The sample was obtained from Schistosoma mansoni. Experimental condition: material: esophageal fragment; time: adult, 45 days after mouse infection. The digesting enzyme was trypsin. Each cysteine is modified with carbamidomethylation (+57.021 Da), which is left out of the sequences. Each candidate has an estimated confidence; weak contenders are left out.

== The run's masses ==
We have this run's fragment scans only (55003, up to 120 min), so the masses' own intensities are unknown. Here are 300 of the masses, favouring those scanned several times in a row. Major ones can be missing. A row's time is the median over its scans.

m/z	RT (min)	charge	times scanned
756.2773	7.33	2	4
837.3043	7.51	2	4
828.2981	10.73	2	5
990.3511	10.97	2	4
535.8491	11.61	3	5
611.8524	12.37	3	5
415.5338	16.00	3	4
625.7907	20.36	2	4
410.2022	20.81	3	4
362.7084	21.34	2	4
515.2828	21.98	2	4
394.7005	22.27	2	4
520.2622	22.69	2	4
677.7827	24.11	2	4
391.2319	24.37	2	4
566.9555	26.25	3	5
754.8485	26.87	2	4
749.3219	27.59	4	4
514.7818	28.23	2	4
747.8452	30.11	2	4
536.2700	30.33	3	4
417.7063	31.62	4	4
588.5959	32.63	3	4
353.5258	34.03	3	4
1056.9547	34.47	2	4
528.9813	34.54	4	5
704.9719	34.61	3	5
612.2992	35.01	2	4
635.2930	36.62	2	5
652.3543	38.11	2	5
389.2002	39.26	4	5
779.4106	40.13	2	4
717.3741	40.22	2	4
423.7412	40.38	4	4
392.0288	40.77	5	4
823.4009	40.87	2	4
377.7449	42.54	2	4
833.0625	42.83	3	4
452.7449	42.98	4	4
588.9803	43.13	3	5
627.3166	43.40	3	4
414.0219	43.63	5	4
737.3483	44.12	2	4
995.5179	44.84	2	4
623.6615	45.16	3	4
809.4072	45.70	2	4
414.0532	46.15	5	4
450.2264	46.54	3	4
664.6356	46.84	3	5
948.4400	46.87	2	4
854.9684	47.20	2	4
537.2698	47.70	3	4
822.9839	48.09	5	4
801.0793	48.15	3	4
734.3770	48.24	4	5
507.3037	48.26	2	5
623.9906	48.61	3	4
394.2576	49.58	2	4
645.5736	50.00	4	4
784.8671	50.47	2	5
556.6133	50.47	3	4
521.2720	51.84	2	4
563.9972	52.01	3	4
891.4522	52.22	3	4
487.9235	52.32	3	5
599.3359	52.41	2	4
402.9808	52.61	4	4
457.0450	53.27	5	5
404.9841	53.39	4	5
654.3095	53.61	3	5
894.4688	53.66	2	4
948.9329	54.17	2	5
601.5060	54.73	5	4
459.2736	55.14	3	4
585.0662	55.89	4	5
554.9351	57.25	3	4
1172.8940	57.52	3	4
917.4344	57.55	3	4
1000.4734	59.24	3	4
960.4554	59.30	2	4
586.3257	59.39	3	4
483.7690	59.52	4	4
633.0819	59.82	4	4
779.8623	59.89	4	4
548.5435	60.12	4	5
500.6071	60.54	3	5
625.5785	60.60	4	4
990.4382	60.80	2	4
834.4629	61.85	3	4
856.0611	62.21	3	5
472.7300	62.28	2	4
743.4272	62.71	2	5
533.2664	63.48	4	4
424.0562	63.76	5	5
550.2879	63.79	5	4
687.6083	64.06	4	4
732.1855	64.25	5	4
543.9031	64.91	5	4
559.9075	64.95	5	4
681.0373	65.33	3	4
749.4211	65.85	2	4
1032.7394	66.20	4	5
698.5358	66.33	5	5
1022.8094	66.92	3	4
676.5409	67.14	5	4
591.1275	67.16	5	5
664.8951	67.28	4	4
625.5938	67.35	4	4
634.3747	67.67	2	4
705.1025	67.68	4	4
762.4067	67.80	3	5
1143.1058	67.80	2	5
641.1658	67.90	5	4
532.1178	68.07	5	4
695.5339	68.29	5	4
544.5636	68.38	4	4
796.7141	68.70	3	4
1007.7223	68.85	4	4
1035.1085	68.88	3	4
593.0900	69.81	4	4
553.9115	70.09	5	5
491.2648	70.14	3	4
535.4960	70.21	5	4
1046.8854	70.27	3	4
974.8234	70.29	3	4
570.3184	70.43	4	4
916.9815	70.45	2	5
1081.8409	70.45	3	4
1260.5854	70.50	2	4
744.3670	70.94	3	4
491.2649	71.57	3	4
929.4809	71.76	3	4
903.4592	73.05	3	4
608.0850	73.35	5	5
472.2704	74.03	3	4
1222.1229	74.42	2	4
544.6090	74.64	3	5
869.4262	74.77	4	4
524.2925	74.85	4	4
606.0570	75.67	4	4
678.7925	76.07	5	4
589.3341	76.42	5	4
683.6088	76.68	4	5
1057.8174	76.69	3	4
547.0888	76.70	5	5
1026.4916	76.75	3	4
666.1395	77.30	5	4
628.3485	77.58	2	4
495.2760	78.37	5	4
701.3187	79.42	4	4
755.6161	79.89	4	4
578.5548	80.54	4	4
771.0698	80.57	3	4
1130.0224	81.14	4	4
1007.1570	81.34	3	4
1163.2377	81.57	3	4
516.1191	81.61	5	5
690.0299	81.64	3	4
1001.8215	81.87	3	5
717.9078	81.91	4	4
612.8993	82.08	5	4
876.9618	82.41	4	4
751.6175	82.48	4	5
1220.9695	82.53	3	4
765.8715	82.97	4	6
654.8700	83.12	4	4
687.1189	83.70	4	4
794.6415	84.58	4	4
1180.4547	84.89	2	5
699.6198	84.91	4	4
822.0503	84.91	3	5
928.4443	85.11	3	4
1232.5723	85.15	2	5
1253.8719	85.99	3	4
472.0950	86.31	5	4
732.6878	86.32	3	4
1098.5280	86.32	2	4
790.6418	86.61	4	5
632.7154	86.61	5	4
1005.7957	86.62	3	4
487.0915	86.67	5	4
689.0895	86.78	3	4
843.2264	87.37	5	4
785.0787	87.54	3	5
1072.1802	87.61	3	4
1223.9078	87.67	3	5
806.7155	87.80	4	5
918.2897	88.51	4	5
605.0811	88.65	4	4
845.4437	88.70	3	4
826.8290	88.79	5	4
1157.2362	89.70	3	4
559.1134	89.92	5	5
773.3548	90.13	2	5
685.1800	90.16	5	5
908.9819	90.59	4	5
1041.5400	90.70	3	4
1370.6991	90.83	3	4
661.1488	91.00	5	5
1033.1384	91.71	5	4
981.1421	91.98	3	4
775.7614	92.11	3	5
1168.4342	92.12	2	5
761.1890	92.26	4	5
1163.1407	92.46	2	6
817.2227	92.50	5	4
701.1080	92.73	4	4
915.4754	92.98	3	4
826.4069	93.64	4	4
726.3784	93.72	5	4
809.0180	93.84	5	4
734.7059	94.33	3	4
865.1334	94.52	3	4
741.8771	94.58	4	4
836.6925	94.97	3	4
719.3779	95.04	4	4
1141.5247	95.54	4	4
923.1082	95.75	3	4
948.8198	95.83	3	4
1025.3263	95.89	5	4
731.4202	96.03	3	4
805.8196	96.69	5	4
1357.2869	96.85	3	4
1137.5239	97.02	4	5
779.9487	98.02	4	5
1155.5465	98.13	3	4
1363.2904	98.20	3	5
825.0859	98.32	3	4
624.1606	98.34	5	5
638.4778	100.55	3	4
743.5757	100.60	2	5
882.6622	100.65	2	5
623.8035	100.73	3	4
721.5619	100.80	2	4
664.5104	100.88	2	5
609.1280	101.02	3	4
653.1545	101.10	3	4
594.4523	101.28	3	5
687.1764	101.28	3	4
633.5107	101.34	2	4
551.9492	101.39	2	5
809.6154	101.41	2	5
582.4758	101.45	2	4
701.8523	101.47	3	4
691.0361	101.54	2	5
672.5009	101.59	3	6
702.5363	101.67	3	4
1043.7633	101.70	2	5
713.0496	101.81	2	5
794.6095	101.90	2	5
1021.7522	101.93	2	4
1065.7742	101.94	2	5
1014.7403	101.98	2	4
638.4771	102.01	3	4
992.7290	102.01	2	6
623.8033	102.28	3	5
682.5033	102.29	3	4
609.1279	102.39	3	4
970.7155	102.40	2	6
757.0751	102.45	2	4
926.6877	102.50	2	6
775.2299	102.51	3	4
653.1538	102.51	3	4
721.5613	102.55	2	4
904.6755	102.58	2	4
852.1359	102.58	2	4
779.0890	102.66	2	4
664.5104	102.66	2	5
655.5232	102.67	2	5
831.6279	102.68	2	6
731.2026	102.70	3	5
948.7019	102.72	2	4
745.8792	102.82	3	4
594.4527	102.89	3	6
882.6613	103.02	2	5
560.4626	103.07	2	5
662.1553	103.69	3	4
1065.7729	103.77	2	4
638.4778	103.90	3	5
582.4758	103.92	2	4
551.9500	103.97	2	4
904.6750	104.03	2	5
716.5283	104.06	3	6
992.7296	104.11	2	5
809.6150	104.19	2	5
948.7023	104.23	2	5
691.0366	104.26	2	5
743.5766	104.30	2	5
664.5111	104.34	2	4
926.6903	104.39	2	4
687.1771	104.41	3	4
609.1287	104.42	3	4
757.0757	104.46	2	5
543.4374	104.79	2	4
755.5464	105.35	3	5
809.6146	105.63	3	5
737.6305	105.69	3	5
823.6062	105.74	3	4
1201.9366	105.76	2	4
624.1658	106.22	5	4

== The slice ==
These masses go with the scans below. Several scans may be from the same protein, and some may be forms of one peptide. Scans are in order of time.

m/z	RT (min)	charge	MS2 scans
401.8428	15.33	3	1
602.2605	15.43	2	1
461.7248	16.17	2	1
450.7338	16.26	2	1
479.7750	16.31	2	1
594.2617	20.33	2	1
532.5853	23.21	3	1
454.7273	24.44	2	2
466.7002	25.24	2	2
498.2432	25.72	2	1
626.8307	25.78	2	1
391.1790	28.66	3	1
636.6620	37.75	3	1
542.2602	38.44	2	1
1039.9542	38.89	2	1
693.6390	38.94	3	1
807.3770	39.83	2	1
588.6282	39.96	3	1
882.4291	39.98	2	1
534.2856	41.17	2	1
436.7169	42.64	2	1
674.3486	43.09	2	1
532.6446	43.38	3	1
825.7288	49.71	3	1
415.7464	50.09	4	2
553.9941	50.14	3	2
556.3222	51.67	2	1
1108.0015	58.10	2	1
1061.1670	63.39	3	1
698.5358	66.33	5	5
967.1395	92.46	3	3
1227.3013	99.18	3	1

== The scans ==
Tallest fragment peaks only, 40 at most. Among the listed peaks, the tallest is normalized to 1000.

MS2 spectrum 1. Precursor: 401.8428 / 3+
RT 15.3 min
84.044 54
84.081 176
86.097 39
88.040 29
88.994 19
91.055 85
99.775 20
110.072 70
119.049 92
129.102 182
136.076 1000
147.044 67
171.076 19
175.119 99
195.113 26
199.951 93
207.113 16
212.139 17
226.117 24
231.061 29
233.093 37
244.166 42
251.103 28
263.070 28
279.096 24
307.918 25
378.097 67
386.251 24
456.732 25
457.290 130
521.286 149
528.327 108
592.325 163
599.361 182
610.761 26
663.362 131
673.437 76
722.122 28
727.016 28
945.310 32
Matched peaks:
- 84.081: imm(K-NH3)
- 88.040: imm(D)
- 136.076: imm(Y)
- 175.119: y1
- 231.061: int DD
- 251.103: a2
- 263.070: int DM[+15.9949]
- 279.096: b2
- 378.097: int DDM[+15.9949]
- 386.251: y3-CH4SO
- 457.290: y4-CH4SO
- 521.286: y4
- 528.327: y5-CH4SO
- 592.325: y5
- 599.361: y6-CH4SO
- 663.362: y6
Top candidate: YDDM[+15.9949]AAAM[+15.9949]KR (prob. 99%)
Protein: 14-3-3 protein homolog 1 (Q26540)

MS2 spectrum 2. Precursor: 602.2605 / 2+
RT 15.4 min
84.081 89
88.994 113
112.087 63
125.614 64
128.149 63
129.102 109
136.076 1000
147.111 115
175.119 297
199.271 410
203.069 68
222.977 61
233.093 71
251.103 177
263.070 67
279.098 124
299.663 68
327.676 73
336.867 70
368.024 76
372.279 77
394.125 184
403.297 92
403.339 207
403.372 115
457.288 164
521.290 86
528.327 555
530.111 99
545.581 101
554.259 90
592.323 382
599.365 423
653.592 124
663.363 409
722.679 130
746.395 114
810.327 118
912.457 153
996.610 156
Same neutral mass as scan 1, in a different charge state and at about the same time. The peaks in common include scan 1's b2, y1, y4, y5 and y6.
Matched peaks:
- 84.081: imm(K-NH3)
- 112.087: imm(R-NH3)
- 136.076: imm(Y)
- 175.119: y1
- 251.103: a2
- 279.098: b2
- 394.125: b3
- 457.288: y4-CH4SO
- 521.290: y4
- 528.327: y5-CH4SO
- 592.323: y5
- 599.365: y6-CH4SO
- 663.363: y6
- 746.395: y7-CH4SO
Top candidate: YDDM[+15.9949]AAAM[+15.9949]KR (prob. 99%)
Protein: 14-3-3 protein homolog 1 (Q26540)

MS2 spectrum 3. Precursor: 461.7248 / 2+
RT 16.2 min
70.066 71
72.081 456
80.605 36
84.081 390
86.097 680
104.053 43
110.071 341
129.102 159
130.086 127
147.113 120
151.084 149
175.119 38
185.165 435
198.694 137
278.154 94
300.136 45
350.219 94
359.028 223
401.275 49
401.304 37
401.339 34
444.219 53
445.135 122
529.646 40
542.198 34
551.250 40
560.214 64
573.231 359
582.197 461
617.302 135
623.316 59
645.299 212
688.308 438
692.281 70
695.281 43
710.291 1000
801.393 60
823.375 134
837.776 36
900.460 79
Matched peaks:
- 72.081: imm(V)
- 84.081: imm(K-NH3)
- 86.097: imm(L/I)
- 104.053: imm(M)
- 110.071: imm(H)
- 129.102: y1-H2O
- 130.086: y1-NH3
- 147.113: y1
- 185.165: a2
- 278.154: y2
- 350.219: b3
- 573.231: y5
- 617.302: a6
- 645.299: b6
- 692.281: y6-H2O
- 710.291: y6
- 823.375: y7
Top candidate: VIHGSEMK + a sodium ion in place of a proton (+21.982 Da) (site open) (prob. 90%)
Protein: 14-3-3 protein homolog 1 (Q26540)

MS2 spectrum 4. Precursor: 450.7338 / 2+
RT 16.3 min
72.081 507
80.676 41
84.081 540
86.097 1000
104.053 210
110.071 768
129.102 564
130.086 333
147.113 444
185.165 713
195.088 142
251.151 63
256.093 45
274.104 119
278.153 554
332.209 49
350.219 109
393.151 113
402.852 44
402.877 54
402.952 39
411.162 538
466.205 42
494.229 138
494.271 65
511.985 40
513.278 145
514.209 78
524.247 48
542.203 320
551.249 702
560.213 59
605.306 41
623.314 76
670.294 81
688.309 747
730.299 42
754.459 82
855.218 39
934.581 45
Compared with scan 3, the neutral mass is about 21.98 Da lighter. Recurring here: that scan's b3, y1 and y2. Moved by the same mass: scan 3's b6 to 623.314, y5 to 551.249, y6 to 688.309.
Matched peaks:
- 72.081: imm(V)
- 84.081: imm(K-NH3)
- 86.097: imm(L/I)
- 104.053: imm(M)
- 110.071: imm(H)
- 129.102: y1-H2O
- 130.086: y1-NH3
- 147.113: y1
- 185.165: a2
- 195.088: int HG
- 251.151: int IH
- 256.093: int GSE-H2O
- 274.104: int GSE
- 278.153: y2
- 332.209: b3-H2O
- 350.219: b3
- 411.162: int HGSE
- 494.229: y4
- 494.271: b5
- 551.249: y5
- 605.306: b6-H2O
- 623.314: b6
- 670.294: y6-H2O
- 688.309: y6
Top candidate: VIHGSEMK (prob. 99%)
Protein: 14-3-3 protein homolog 1 (Q26540)

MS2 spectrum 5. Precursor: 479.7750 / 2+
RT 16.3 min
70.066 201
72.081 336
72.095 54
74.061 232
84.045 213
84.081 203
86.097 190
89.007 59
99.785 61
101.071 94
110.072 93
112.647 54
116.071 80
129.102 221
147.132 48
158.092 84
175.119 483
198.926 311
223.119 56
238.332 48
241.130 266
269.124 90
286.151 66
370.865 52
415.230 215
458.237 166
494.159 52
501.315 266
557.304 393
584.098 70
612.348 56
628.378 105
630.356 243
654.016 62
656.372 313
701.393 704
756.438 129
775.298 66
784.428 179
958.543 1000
Matched peaks:
- 72.081: imm(V)
- 74.061: a1
- 84.045: imm(E-H2O)
- 101.071: imm(Q)
- 158.092: y1-NH3
- 175.119: y1
- 241.130: b2-NH3
- 286.151: y2-NH3
- 458.237: b4
- 501.315: y4
- 557.304: b5
- 612.348: y5-H2O
- 628.378: a6
- 630.356: y5
- 656.372: b6
- 701.393: y6
- 756.438: a7
- 784.428: b7
- 958.543: prec
Top candidate: TRAEVVQR (prob. 99%)
Protein: a variant or close relative of 14-3-3 protein homolog 1 (Q26540)

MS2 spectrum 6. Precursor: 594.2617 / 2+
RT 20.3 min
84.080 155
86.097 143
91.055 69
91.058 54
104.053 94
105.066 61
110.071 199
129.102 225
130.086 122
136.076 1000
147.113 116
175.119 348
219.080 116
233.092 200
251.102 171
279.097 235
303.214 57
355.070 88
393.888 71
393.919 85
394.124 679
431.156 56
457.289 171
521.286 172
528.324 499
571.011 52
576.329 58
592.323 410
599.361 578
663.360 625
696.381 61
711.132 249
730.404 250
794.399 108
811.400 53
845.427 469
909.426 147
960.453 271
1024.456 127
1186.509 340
Relative to scan 2, this peptide measures about 16.00 Da lighter. The peaks in common include scan 2's b2, b3, y1, y4, y5 and y6.
Matched peaks:
- 84.080: imm(K-NH3)
- 104.053: imm(M)
- 136.076: imm(Y)
- 175.119: y1
- 219.080: int AM[+15.9949]
- 251.102: a2
- 279.097: b2
- 303.214: y2
- 394.124: b3
- 457.289: y4-CH4SO
- 521.286: y4
- 528.324: y5-CH4SO
- 592.323: y5
- 599.361: y6-CH4SO
- 663.360: y6
- 730.404: y7-CH4SO
- 794.399: y7
- 845.427: y8-CH4SO
- 909.426: y8
- 960.453: y9-CH4SO
- 1024.456: y9
Top candidate: YDDMAAAM[+15.9949]KR (prob. 99%)
Protein: 14-3-3 protein homolog 1 (Q26540)

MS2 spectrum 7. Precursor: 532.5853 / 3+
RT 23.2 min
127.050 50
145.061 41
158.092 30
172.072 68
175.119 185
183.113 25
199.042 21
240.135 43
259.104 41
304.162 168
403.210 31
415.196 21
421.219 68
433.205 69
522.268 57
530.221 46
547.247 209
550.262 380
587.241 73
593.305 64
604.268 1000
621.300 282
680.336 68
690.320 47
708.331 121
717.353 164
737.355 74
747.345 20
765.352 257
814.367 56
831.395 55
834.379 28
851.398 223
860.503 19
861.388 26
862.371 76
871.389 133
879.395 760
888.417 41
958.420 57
Matched peaks:
- 127.050: int SG-H2O
- 145.061: int SG
- 158.092: y1-NH3
- 172.072: int GN
- 175.119: y1
- 259.104: int SGN
- 304.162: y2
- 403.210: b3-H2O
- 415.196: y3-H2O
- 421.219: b3
- 433.205: y3
- 522.268: a4
- 530.221: y4-NH3
- 547.247: y4
- 550.262: b4
- 587.241: y5-NH3
- 593.305: a5
- 604.268: y5
- 621.300: b5
- 680.336: a6
- 690.320: b6-H2O
- 708.331: b6
- 717.353: y6
- 737.355: a7
- 747.345: b7-H2O
- 765.352: b7
- 814.367: y7-NH3
- 831.395: y7
- 851.398: a8
- 861.388: b8-H2O
- 862.371: b8-NH3
- 871.389: y8-NH3
- 879.395: b8
- 888.417: y8
- 958.420: y9-NH3
Top candidate: RYTEASGNLGNEER (prob. 99%)
Protein: 14-3-3 protein homolog 1 (Q26540)

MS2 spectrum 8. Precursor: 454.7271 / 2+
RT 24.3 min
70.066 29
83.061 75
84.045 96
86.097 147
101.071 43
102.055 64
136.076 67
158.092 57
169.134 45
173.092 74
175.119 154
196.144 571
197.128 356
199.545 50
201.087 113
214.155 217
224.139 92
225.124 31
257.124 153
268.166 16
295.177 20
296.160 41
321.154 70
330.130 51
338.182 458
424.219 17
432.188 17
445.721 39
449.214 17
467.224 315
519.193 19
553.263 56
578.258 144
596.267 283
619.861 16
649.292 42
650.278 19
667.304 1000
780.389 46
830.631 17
Matched peaks:
- 84.045: imm(E-H2O)
- 86.097: imm(L/I)
- 101.071: a1
- 102.055: imm(E)
- 136.076: imm(Y)
- 158.092: y1-NH3
- 173.092: int AE-CO
- 175.119: y1
- 201.087: int AE
- 214.155: a2
- 224.139: b2-H2O
- 225.124: b2-NH3
- 295.177: b3-H2O
- 296.160: b3-NH3
- 321.154: y2-NH3
- 330.130: int AEE
- 338.182: y2
- 424.219: b4-H2O
- 445.721: prec-H2O++
- 449.214: y3-H2O
- 467.224: y3
- 553.263: b5-H2O
- 578.258: y4-H2O
- 596.267: y4
- 649.292: y5-H2O
- 650.278: y5-NH3
- 667.304: y5
- 780.389: y6
Top candidate: QIAEEYR (prob. 99%)
Protein: 14-3-3 protein homolog 1 (Q26540)

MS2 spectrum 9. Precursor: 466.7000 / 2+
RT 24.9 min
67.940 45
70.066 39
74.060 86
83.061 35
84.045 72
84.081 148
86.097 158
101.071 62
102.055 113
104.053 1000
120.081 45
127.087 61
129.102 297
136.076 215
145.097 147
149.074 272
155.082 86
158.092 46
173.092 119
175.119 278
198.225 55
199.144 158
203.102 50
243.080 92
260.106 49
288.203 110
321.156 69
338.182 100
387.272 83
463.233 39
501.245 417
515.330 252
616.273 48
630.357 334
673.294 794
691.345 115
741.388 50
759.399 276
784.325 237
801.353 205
Matched peaks:
- 84.045: imm(Q-NH3)
- 101.071: imm(Q)
- 104.053: imm(M)
- 136.076: imm(Y)
- 158.092: y1-NH3
- 175.119: y1
- 243.080: b2-NH3
- 260.106: b2
- 321.156: y2-NH3
- 338.182: y2
- 501.245: y3
- 616.273: y4
- 673.294: y5
- 784.325: y6-NH3
- 801.353: y6
Top candidate: MQGDYYR (prob. 99%)
Protein: 14-3-3 protein homolog 1 (Q26540)

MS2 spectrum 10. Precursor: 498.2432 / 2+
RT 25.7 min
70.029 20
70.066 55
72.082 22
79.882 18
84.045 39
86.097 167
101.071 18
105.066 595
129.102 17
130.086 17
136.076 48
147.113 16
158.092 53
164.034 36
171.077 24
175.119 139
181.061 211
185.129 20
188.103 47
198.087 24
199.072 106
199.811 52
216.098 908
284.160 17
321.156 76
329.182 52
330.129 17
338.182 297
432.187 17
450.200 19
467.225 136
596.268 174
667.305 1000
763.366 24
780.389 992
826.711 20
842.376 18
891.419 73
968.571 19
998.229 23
Compared with scan 8, the neutral mass is about 87.03 Da heavier. The peaks in common include that scan's y1, y2, y3, y4, y5 and y6.
Matched peaks:
- 84.045: imm(E-H2O)
- 86.097: imm(L/I)
- 101.071: imm(Q)
- 136.076: imm(Y)
- 158.092: y1-NH3
- 175.119: y1
- 185.129: int IA
- 188.103: a2
- 198.087: b2-H2O
- 199.072: b2-NH3
- 216.098: b2
- 321.156: y2-NH3
- 329.182: b3
- 330.129: int AEE
- 338.182: y2
- 450.200: y3-NH3
- 467.225: y3
- 596.268: y4
- 667.305: y5
- 763.366: y6-NH3
- 780.389: y6
- 891.419: y7-NH3
Top candidate: SQIAEEYR (prob. 99%)
Protein: a variant or close relative of 14-3-3 protein homolog 1 (Q26540)

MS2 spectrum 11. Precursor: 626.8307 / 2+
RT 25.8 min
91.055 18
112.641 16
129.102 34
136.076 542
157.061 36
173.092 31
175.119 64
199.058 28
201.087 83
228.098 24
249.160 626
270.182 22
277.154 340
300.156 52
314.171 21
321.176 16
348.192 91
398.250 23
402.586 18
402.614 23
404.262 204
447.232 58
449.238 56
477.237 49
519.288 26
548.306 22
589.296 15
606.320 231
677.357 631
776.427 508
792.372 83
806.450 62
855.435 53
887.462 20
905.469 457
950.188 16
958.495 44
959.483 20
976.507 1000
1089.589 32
Matched peaks:
- 136.076: imm(Y)
- 173.092: int AE-CO
- 175.119: y1
- 201.087: int AE
- 249.160: a2
- 277.154: b2
- 300.156: int AEV
- 314.171: int LAE
- 348.192: b3
- 404.262: y3
- 449.238: a4
- 477.237: b4
- 519.288: y4
- 589.296: y5-NH3
- 606.320: y5
- 677.357: y6
- 776.427: y7
- 887.462: y8-H2O
- 905.469: y8
- 958.495: y9-H2O
- 959.483: b9-H2O
- 976.507: y9
- 1089.589: y10
Top candidate: YLAEVASDKTR (prob. 99%)
Protein: a variant or close relative of 14-3-3 protein homolog 1 (Q26540)

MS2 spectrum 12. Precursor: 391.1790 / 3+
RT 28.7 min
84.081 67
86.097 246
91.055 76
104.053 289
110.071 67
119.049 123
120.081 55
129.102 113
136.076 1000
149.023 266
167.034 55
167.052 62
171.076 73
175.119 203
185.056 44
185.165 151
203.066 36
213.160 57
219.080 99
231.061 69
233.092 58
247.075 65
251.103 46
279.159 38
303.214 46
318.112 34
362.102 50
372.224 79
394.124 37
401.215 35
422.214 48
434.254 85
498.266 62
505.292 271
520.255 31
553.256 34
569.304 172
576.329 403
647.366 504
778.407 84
Against scan 6, the neutral mass is about 15.99 Da lighter. Recurring here: scan 6's b3, y1 and y2. Moved by the same mass: that scan's y4 to 505.292, y5 to 576.329, y6 to 647.366, y7 to 778.407.
Matched peaks:
- 84.081: imm(K-NH3)
- 104.053: imm(M)
- 136.076: imm(Y)
- 175.119: y1
- 203.066: int DD-CO
- 219.080: int DM-CO
- 231.061: int DD
- 247.075: int DM
- 251.103: a2
- 303.214: y2
- 318.112: int DMA
- 362.102: int DDM
- 394.124: b3
- 434.254: y3
- 505.292: y4
- 576.329: y5
- 647.366: y6
- 778.407: y7
Top candidate: YDDMAAAMKR (prob. 99%)
Protein: 14-3-3 protein homolog 1 (Q26540)

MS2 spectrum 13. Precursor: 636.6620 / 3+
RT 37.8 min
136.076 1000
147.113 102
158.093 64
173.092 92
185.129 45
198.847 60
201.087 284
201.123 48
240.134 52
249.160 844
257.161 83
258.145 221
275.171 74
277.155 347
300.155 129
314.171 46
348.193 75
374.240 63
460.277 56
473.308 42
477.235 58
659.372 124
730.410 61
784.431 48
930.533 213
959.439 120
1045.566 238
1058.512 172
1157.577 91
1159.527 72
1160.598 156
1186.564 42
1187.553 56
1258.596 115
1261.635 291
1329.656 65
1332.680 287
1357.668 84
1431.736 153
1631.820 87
Matched peaks:
- 136.076: imm(Y)
- 147.113: y1
- 173.092: int AT
- 185.129: int LA
- 201.087: int AE
- 249.160: a2
- 257.161: y2-H2O
- 258.145: y2-NH3
- 275.171: y2
- 277.155: b2
- 300.155: int AEV
- 314.171: int LAE
- 348.193: b3
- 374.240: y3
- 473.308: y4
- 477.235: b4
- 930.533: y8
- 1045.566: y9
- 1160.598: y10
- 1261.635: y11
- 1332.680: y12
- 1431.736: y13
- 1631.820: y15
Top candidate: YLAEVATDDARTEVVQK (prob. 99%)
Protein: 14-3-3 protein homolog 1 (Q26540)

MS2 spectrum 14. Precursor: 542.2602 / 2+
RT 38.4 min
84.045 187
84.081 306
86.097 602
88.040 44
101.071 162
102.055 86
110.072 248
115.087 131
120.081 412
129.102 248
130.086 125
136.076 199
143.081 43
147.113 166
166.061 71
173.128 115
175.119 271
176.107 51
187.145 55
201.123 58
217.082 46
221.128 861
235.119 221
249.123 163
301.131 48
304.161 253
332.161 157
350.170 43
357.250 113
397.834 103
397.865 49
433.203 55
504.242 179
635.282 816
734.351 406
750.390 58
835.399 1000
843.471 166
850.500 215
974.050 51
Matched peaks:
- 84.045: imm(E-H2O)
- 102.055: imm(E)
- 120.081: imm(F)
- 173.128: int TV-CO
- 175.119: y1
- 201.123: int TV
- 221.128: a2
- 249.123: b2
- 304.161: y2
- 332.161: b3-H2O
- 350.170: b3
- 433.203: y3
- 504.242: y4
- 635.282: y5
- 734.351: y6
- 835.399: y7
Top candidate: TFTVMAEER (prob. 99%)
Protein: CLASP_N domain-containing protein (A0A3Q0KPP7)

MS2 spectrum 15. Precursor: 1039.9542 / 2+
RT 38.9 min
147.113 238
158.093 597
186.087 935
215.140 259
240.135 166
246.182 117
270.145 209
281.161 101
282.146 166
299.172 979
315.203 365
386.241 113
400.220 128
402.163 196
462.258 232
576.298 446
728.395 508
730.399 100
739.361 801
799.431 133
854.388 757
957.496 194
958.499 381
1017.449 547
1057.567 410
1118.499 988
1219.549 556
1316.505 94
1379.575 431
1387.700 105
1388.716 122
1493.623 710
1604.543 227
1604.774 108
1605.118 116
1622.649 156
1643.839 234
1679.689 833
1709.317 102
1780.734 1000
Matched peaks:
- 147.113: y1
- 158.093: a2
- 186.087: b2
- 215.140: int IT
- 246.182: y2
- 281.161: b3-H2O
- 282.146: b3-NH3
- 299.172: b3
- 400.220: b4
- 402.163: int TGEN
- 462.258: y4
- 576.298: y5
- 739.361: y6
- 854.388: y7
- 1017.449: y8
- 1118.499: y9
- 1219.549: y10
- 1379.575: y11
- 1493.623: y12
- 1622.649: y13
- 1679.689: y14
- 1780.734: y15
Top candidate: NAITGENCTTYDYNSEVK (prob. 99%)
Protein: CLASP_N domain-containing protein (A0A3Q0KPP7)
Probably mixed in: LSSM[+15.9949]PSACAVVSAAPSSAAPAK [z=2] - y3 315.203, y4 386.241, y8 728.395, y9 799.431, y11 957.496

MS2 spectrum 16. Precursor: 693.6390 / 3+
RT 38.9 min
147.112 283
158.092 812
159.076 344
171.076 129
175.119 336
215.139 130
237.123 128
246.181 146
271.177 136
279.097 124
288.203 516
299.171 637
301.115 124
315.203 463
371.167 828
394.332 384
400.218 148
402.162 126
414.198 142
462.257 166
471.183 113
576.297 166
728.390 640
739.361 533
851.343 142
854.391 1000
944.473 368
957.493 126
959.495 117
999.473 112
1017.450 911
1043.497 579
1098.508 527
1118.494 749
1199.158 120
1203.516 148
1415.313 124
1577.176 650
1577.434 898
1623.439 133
The same neutral mass as scan 15, in a different charge state and at about the same time. Recurring here: that scan's y1, y2, y4, y5, y6, y7, y8 and y9.
Matched peaks:
- 147.112: y1
- 158.092: a2
- 246.181: y2
- 271.177: a3
- 299.171: b3
- 301.115: int GEN
- 400.218: b4
- 402.162: int TGEN
- 462.257: y4
- 576.297: y5
- 739.361: y6
- 854.391: y7
- 1017.450: y8
- 1118.494: y9
Top candidate: NAITGENCTTYDYNSEVK (prob. 99%)
Protein: CLASP_N domain-containing protein (A0A3Q0KPP7)

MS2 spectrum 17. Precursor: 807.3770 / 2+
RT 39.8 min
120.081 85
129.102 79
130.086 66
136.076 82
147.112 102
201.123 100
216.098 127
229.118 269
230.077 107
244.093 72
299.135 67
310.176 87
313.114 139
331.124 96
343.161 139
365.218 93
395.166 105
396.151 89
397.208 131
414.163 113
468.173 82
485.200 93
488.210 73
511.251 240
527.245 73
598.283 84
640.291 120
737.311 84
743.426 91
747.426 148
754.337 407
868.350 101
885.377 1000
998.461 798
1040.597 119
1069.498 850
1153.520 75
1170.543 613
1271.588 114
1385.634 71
Matched peaks:
- 129.102: y1-H2O
- 130.086: y1-NH3
- 136.076: imm(Y)
- 147.112: y1
- 201.123: a2
- 216.098: int NT
- 229.118: b2
- 230.077: int DN
- 244.093: int NE
- 310.176: y2
- 313.114: int DNT-H2O
- 331.124: int DNT
- 343.161: b3
- 397.208: y3
- 511.251: y4
- 527.245: b5-H2O
- 598.283: b6-H2O
- 640.291: y5
- 737.311: y6-NH3
- 754.337: y6
- 868.350: y7-NH3
- 885.377: y7
- 998.461: y8
- 1069.498: y9
- 1153.520: y10-NH3
- 1170.543: y10
- 1271.588: y11
- 1385.634: y12
Top candidate: IDNTTAIMNENSYK (prob. 99%)
Protein: CLASP_N domain-containing protein (A0A3Q0KPP7)

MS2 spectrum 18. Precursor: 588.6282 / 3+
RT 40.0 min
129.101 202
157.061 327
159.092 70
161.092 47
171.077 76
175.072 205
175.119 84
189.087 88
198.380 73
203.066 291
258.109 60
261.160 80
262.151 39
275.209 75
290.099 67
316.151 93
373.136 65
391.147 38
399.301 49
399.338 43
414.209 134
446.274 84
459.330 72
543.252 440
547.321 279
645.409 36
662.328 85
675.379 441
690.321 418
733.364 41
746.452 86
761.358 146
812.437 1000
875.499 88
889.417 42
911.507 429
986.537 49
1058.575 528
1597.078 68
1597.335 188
Matched peaks:
- 161.092: int TS-CO
- 171.077: int TS-H2O
- 175.072: a2
- 175.119: y1
- 189.087: int TS
- 203.066: b2
- 261.160: int IF
- 262.151: y2
- 290.099: int SSD
- 316.151: int SDI
- 373.136: b4-H2O
- 391.147: b4
- 446.274: y4
- 547.321: y5
- 675.379: y6
- 812.437: y7
- 911.507: y8
- 1058.575: y9
Top candidate: SDTSSDIFVHQTAISR (prob. 90%)
Protein: Cold shock domain protein A, putative (G4LXC4)
Probably mixed in: RAADEFAQETWAIKK [z=3] - y2 275.209, b4 414.209, y4 459.330, b5 543.252, y5 645.409, b6 690.321, y6 746.452, b7 761.358, y7 875.499, b8 889.417

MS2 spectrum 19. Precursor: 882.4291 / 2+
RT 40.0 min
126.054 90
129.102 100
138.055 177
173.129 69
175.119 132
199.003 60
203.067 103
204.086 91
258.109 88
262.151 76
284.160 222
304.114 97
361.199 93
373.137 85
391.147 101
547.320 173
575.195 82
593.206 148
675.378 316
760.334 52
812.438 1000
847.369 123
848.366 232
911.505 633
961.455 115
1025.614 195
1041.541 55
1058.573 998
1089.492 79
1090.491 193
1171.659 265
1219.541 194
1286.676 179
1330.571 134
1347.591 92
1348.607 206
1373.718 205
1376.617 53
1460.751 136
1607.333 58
The same neutral mass as scan 18, at another charge and at about the same time. Recurring here: that scan's b4, y1, y2, y5, y6, y7, y8 and y9.
Matched peaks:
- 175.119: y1
- 203.067: b2
- 262.151: y2
- 304.114: b3
- 373.137: b4-H2O
- 391.147: b4
- 547.320: y5
- 575.195: b6-H2O
- 593.206: b6
- 675.378: y6
- 812.438: y7
- 911.505: y8
- 1041.541: y9-NH3
- 1058.573: y9
- 1089.492: b10
- 1171.659: y10
- 1286.676: y11
- 1373.718: y12
- 1460.751: y13
Top candidate: SDTSSDIFVHQTAISR (prob. 99%)
Protein: Cold shock domain protein A, putative (G4LXC4)

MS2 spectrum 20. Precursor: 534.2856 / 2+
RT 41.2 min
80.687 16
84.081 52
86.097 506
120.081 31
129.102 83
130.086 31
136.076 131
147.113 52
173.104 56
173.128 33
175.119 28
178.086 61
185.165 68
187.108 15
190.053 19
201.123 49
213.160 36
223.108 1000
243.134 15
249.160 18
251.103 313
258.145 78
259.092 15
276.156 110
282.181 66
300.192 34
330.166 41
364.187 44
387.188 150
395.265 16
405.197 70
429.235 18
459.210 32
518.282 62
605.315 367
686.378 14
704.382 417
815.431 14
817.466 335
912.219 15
Matched peaks:
- 84.081: imm(K-NH3)
- 86.097: imm(L/I)
- 129.102: y1-H2O
- 130.086: y1-NH3
- 136.076: imm(Y)
- 147.113: y1
- 173.128: int SI-CO
- 185.165: int IV-CO
- 187.108: int VS
- 201.123: int SI
- 213.160: int IV
- 223.108: a2
- 243.134: int IE
- 251.103: b2
- 258.145: y2-H2O
- 259.092: int EE
- 276.156: y2
- 282.181: int IVS-H2O
- 300.192: int IVS
- 330.166: int SIE
- 364.187: b3
- 387.188: y3-H2O
- 405.197: y3
- 429.235: int VSIE
- 459.210: int SIEE
- 518.282: y4
- 605.315: y5
- 686.378: y6-H2O
- 704.382: y6
- 817.466: y7
Top candidate: SYIVSIEEK (prob. 99%)
Protein: CLASP_N domain-containing protein (A0A3Q0KPP7)

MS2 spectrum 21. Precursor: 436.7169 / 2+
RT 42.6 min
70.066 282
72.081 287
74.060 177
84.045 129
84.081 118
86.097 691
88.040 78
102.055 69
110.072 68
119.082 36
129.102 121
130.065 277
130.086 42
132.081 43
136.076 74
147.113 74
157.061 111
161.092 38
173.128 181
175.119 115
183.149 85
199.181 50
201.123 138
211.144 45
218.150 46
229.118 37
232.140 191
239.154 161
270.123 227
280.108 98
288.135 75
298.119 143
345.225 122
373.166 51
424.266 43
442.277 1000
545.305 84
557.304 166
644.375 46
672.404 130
Matched peaks:
- 70.066: imm(P)
- 84.045: imm(E-H2O)
- 86.097: imm(L/I)
- 88.040: imm(D)
- 102.055: a1
- 175.119: y1
- 183.149: int PI-CO
- 211.144: int PI
- 232.140: y2
- 288.135: a2
- 298.119: b2-H2O
- 345.225: y3
- 424.266: y4-H2O
- 442.277: y4
- 557.304: y5
Top candidate: EWDPIGR (prob. 99%)
Protein: CLASP_N domain-containing protein (A0A3Q0KPP7)

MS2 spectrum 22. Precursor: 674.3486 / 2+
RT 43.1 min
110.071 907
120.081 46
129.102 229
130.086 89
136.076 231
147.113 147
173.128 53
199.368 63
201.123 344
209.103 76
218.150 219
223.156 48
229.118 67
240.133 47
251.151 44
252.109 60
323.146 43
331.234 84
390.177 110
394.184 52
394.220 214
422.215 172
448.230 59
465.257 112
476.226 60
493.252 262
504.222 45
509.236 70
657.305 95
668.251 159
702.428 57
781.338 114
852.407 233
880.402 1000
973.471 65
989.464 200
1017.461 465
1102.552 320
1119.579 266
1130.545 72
Matched peaks:
- 110.071: imm(H)
- 129.102: y1-H2O
- 130.086: y1-NH3
- 147.113: y1
- 201.123: a2
- 218.150: y2
- 223.156: int HI-CO
- 229.118: b2
- 251.151: int HI
- 331.234: y3
- 509.236: b9++
- 668.251: b6
- 781.338: b7
- 852.407: a8
- 880.402: b8
- 989.464: a9
- 1017.461: b9
- 1102.552: y10-NH3
- 1119.579: y10
- 1130.545: b10
Top candidate: DLSNTDLVHIAK plus a sodium ion in place of a proton (+21.982 Da), site not determined (prob. 90%)
Protein: 14-3-3 protein homolog 1 (Q26540)

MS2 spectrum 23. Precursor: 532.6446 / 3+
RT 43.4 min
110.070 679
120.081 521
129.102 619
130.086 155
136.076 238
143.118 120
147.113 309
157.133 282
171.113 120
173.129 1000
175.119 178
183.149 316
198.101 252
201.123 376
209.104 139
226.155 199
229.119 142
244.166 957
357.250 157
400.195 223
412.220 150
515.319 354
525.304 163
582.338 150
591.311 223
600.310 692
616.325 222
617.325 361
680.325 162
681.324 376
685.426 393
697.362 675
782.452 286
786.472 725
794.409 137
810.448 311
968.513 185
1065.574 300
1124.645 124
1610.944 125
Matched peaks:
- 129.102: y1-H2O
- 130.086: y1-NH3
- 143.118: int GL-CO
- 147.113: y1
- 171.113: int GL
- 173.129: a2
- 201.123: b2
- 226.155: y2-H2O
- 244.166: y2
- 357.250: y3
- 400.195: int QRD
- 515.319: y5
- 600.310: b5
- 685.426: y7
- 697.362: b6
- 782.452: a7
- 786.472: y8
- 810.448: b7
- 968.513: b9
Top candidate: TVQRDPITGLGTLPK (prob. 99%)
Protein: CLASP_N domain-containing protein (A0A3Q0KPP7)

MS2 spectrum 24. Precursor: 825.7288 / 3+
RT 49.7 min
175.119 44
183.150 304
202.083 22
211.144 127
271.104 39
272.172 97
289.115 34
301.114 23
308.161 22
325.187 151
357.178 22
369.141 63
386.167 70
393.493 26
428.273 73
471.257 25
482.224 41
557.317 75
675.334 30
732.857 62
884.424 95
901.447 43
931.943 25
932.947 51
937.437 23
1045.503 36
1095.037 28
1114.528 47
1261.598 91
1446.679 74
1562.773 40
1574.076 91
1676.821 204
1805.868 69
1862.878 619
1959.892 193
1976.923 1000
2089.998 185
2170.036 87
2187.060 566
Matched peaks:
- 175.119: y1
- 183.150: int PL-CO
- 202.083: int SN
- 211.144: int PL
- 271.104: b3-H2O
- 272.172: y2
- 289.115: b3
- 301.114: int NGE
- 325.187: int NPL
- 369.141: b4-NH3
- 386.167: b4
- 428.273: y3
- 482.224: b5-NH3
- 557.317: y4
- 675.334: y11++
- 884.424: y7-NH3
- 901.447: y7
- 931.943: y16++
- 1045.503: y18++
- 1114.528: y9-NH3
- 1261.598: y10-NH3
- 1446.679: y12-NH3
- 1562.773: y13
- 1676.821: y14
- 1805.868: y15
- 1862.878: y16
- 1959.892: y17-NH3
- 1976.923: y17
- 2089.998: y18
- 2170.036: y19-NH3
- 2187.060: y19
Top candidate: SSNPLNGENVNAFMVSQEERPR (prob. 99%)
Protein: CLASP_N domain-containing protein (A0A3Q0KPP7)

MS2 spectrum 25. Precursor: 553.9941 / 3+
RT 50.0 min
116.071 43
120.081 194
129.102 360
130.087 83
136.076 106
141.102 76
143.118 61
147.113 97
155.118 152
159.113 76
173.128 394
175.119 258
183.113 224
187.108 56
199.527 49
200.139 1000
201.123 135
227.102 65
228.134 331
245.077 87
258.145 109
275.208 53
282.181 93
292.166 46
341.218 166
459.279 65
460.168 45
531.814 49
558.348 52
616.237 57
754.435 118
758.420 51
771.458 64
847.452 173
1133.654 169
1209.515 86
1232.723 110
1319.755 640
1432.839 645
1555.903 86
Matched peaks:
- 136.076: imm(Y)
- 159.113: int SV-CO
- 173.128: int LS-CO
- 175.119: y1
- 183.113: int LS-H2O
- 187.108: int SV
- 200.139: a2
- 201.123: int LS
- 228.134: b2
- 258.145: int SVA
- 292.166: int YK
- 341.218: b3
- 459.279: y4
- 531.814: y9++
- 558.348: y5
- 754.435: y7-NH3
- 771.458: y7
- 1133.654: y10
- 1232.723: y11
- 1319.755: y12
- 1432.839: y13
Top candidate: NLLSVAYKNVVGARR (prob. 99%)
Protein: 14-3-3 protein homolog 1 (Q26540)

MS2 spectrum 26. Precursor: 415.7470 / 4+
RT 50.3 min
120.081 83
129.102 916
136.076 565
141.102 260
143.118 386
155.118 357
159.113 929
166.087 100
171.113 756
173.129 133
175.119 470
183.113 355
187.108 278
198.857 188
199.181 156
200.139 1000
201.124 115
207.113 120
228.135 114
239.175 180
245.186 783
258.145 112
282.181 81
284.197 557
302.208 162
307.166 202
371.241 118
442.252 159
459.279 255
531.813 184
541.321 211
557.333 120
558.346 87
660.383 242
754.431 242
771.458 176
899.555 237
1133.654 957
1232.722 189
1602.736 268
Same neutral mass as scan 25, in a different charge state and at about the same time. Shared peaks include scan 25's b2, y1, y4, y5, y7, y9++, y10 and y11.
Matched peaks:
- 136.076: imm(Y)
- 175.119: y1
- 200.139: a2
- 228.135: b2
- 258.145: int SVA
- 442.252: y4-NH3
- 459.279: y4
- 531.813: y9++
- 541.321: y5-NH3
- 558.346: y5
- 660.383: y12++
- 754.431: y7-NH3
- 771.458: y7
- 899.555: y8
- 1133.654: y10
- 1232.722: y11
Top candidate: NLLSVAYKNVVGARR (prob. 99%)
Protein: 14-3-3 protein homolog 1 (Q26540)

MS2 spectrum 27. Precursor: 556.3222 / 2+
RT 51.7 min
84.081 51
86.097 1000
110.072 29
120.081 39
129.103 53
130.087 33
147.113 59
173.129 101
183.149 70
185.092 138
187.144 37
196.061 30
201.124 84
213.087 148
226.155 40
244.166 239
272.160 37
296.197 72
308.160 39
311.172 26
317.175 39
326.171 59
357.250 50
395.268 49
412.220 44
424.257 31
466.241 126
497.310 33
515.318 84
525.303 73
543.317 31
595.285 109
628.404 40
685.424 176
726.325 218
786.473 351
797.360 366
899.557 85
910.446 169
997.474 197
Compared with scan 23, the neutral mass is about 484.28 Da lighter. Recurring here: scan 23's y1, y2, y3, y5, y7 and y8. Shifted by that mass: that scan's b6 to 213.087 (b2 here), b7 to 326.171 (b3 here).
Matched peaks:
- 84.081: imm(K-NH3)
- 86.097: imm(L/I)
- 129.103: y1-H2O
- 130.087: y1-NH3
- 147.113: y1
- 185.092: a2
- 213.087: b2
- 226.155: y2-H2O
- 244.166: y2
- 272.160: int ITG
- 308.160: b3-H2O
- 326.171: b3
- 357.250: y3
- 497.310: y5-H2O
- 515.318: y5
- 628.404: y6
- 685.424: y7
- 786.473: y8
- 899.557: y9
Top candidate: DPITGLGTLPK (prob. 99%)
Protein: CLASP_N domain-containing protein (A0A3Q0KPP7)

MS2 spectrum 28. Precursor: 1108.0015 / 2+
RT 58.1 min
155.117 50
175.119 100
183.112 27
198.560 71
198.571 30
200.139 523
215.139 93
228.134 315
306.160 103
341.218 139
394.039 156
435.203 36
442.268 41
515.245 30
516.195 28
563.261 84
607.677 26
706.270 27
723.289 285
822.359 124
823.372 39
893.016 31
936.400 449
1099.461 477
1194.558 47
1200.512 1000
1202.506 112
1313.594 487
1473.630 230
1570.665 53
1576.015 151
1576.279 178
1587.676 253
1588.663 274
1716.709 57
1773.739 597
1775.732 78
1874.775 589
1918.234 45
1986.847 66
Matched peaks:
- 175.119: y1
- 200.139: a2
- 215.139: int LT
- 228.134: b2
- 306.160: y2
- 341.218: b3
- 435.203: y3
- 442.268: b4
- 563.261: y4
- 706.270: y5-NH3
- 723.289: y5
- 822.359: y6
- 936.400: y7
- 1099.461: y8
- 1200.512: y9
- 1313.594: y10
- 1473.630: y11
- 1570.665: y12-NH3
- 1587.676: y12
- 1716.709: y13
- 1773.739: y14
- 1874.775: y15
Top candidate: NILTGENCITYNVCQEMR (prob. 99%)
Protein: CLASP_N domain-containing protein (A0A3Q0KPP7)

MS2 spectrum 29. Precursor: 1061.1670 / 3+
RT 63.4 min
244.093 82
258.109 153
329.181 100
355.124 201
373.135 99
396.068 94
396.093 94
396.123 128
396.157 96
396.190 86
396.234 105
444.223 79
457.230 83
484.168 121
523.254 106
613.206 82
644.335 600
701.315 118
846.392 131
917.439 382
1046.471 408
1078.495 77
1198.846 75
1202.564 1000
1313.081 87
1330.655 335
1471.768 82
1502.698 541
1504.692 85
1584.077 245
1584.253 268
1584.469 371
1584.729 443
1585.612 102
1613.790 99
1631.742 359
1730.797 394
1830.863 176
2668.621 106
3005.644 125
Matched peaks:
- 244.093: int EN
- 258.109: int QE
- 329.181: b3
- 355.124: int ENE-H2O
- 373.135: int ENE
- 444.223: y4
- 523.254: int VEFF
- 644.335: y6
- 701.315: b6
- 846.392: y8
- 917.439: y9
- 1046.471: y10
- 1202.564: y12
- 1330.655: y13
- 1502.698: y15
- 1631.742: y16
- 1730.797: y17
Top candidate: SLQENEEVEFFVVEGDKGVEASDVTGPDR (prob. 90%)
Protein: Cold shock domain protein A, putative (G4LXC4)

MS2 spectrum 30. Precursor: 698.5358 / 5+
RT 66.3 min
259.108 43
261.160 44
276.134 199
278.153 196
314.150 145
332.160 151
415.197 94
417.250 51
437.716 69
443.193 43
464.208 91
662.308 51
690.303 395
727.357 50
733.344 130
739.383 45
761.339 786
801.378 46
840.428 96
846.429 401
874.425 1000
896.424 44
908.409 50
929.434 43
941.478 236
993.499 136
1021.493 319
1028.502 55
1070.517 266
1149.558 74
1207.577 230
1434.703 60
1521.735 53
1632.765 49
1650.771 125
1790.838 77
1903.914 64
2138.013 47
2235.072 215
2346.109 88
Matched peaks:
- 1021.493: y9
- 1903.914: b18-H2O
Top candidate: LQAEVSNERGEPEGQPEASLGTTSCLIDNSATK (prob. 25%)
Protein: GRIP domain-containing protein (A0A3Q0KPN8), if the peptide is right

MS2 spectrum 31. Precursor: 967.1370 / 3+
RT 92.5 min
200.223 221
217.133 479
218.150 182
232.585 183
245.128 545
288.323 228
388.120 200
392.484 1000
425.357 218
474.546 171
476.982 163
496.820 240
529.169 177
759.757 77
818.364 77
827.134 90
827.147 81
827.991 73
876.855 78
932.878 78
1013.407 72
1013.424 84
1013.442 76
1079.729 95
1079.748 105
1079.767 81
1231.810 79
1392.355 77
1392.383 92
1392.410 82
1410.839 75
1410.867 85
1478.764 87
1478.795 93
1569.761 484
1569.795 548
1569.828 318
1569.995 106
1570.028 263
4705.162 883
Matched peaks: none
Top candidate: unassigned

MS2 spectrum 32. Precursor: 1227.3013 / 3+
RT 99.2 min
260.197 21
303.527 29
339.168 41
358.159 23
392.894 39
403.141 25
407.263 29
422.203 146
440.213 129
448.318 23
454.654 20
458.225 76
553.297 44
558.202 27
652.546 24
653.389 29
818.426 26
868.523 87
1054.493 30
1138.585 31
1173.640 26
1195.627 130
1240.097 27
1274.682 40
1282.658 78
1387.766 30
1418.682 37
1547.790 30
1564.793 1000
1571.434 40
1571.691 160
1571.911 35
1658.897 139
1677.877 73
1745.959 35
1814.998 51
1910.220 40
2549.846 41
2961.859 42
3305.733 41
Matched peaks:
- 260.197: y2
- 339.168: b3-H2O
- 358.159: int LED
- 403.141: int CNQ
- 407.263: y3
- 440.213: b4-H2O
- 458.225: b4
- 553.297: b5-H2O
- 653.389: y5
- 868.523: y7
- 1054.493: b9-H2O
- 1195.627: y10
- 1282.658: y11
- 1547.790: y14-NH3
- 1564.793: y14
- 1677.877: y15
- 3305.733: y29-H2O
Top candidate: ELNTICNQVLALLEDYLLPNASPDDSKVFFLK (prob. 90%)
Protein: 14-3-3 protein homolog 1 (Q26540)

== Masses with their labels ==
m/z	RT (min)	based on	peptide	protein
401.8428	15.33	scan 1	YDDM[+15.9949]AAAM[+15.9949]KR	14-3-3 protein homolog 1 (Q26540)
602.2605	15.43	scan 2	YDDM[+15.9949]AAAM[+15.9949]KR	14-3-3 protein homolog 1 (Q26540)
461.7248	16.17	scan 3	VIHGSEMK, carrying a sodium ion in place of a proton (+21.982 Da) at an undetermined site	14-3-3 protein homolog 1 (Q26540)
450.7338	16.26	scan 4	VIHGSEMK	14-3-3 protein homolog 1 (Q26540)
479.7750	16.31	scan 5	TRAEVVQR	a variant or close relative of 14-3-3 protein homolog 1 (Q26540)
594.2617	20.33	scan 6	YDDMAAAM[+15.9949]KR	14-3-3 protein homolog 1 (Q26540)
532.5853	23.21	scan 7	RYTEASGNLGNEER	14-3-3 protein homolog 1 (Q26540)
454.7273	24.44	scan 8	QIAEEYR	14-3-3 protein homolog 1 (Q26540)
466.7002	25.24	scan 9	MQGDYYR	14-3-3 protein homolog 1 (Q26540)
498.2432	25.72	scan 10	SQIAEEYR	a variant or close relative of 14-3-3 protein homolog 1 (Q26540)
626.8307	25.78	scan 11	YLAEVASDKTR	a variant or close relative of 14-3-3 protein homolog 1 (Q26540)
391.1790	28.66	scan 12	YDDMAAAMKR	14-3-3 protein homolog 1 (Q26540)
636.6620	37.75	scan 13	YLAEVATDDARTEVVQK	14-3-3 protein homolog 1 (Q26540)
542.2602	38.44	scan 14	TFTVMAEER	CLASP_N domain-containing protein (A0A3Q0KPP7)
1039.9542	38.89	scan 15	NAITGENCTTYDYNSEVK	CLASP_N domain-containing protein (A0A3Q0KPP7)
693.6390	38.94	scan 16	NAITGENCTTYDYNSEVK	CLASP_N domain-containing protein (A0A3Q0KPP7)
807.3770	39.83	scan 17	IDNTTAIMNENSYK	CLASP_N domain-containing protein (A0A3Q0KPP7)
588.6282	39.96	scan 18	SDTSSDIFVHQTAISR	Cold shock domain protein A, putative (G4LXC4)
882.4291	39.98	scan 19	SDTSSDIFVHQTAISR	Cold shock domain protein A, putative (G4LXC4)
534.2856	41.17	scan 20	SYIVSIEEK	CLASP_N domain-containing protein (A0A3Q0KPP7)
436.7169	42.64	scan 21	EWDPIGR	CLASP_N domain-containing protein (A0A3Q0KPP7)
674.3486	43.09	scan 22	DLSNTDLVHIAK + a sodium ion in place of a proton (+21.982 Da) (site open)	14-3-3 protein homolog 1 (Q26540)
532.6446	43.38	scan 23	TVQRDPITGLGTLPK	CLASP_N domain-containing protein (A0A3Q0KPP7)
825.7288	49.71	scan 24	SSNPLNGENVNAFMVSQEERPR	CLASP_N domain-containing protein (A0A3Q0KPP7)
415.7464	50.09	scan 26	NLLSVAYKNVVGARR	14-3-3 protein homolog 1 (Q26540)
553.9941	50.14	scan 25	NLLSVAYKNVVGARR	14-3-3 protein homolog 1 (Q26540)
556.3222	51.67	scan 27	DPITGLGTLPK	CLASP_N domain-containing protein (A0A3Q0KPP7)
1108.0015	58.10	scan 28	NILTGENCITYNVCQEMR	CLASP_N domain-containing protein (A0A3Q0KPP7)
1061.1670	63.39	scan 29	SLQENEEVEFFVVEGDKGVEASDVTGPDR	Cold shock domain protein A, putative (G4LXC4)
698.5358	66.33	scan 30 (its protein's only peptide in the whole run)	LQAEVSNERGEPEGQPEASLGTTSCLIDNSATK (only a guess)	GRIP domain-containing protein (A0A3Q0KPN8), if the peptide is right (rests on one peptide)
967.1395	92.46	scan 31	unknown	-
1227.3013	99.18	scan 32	ELNTICNQVLALLEDYLLPNASPDDSKVFFLK	14-3-3 protein homolog 1 (Q26540)

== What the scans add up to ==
- Scans 1, 2, 3, 4, 5, 6, 7, 8, 9, 10, 11, 12, 13, 22, 25, 26 and 32: 12 peptides of 14-3-3 protein homolog 1 (Q26540) or of its close relatives.
- Scans 14, 15, 16, 17, 20, 21, 23, 24, 27 and 28: 9 peptides of CLASP_N domain-containing protein (A0A3Q0KPP7). These scans cover residues 47-61, 154-160, 186-194, 241-258, 268-289, 366-374, 400-417 and 421-434 of its 444 residues.
- Scans 18, 19 and 29: 2 peptides of Cold shock domain protein A, putative (G4LXC4). These scans cover residues 37-52 and 61-89 of its 175 residues.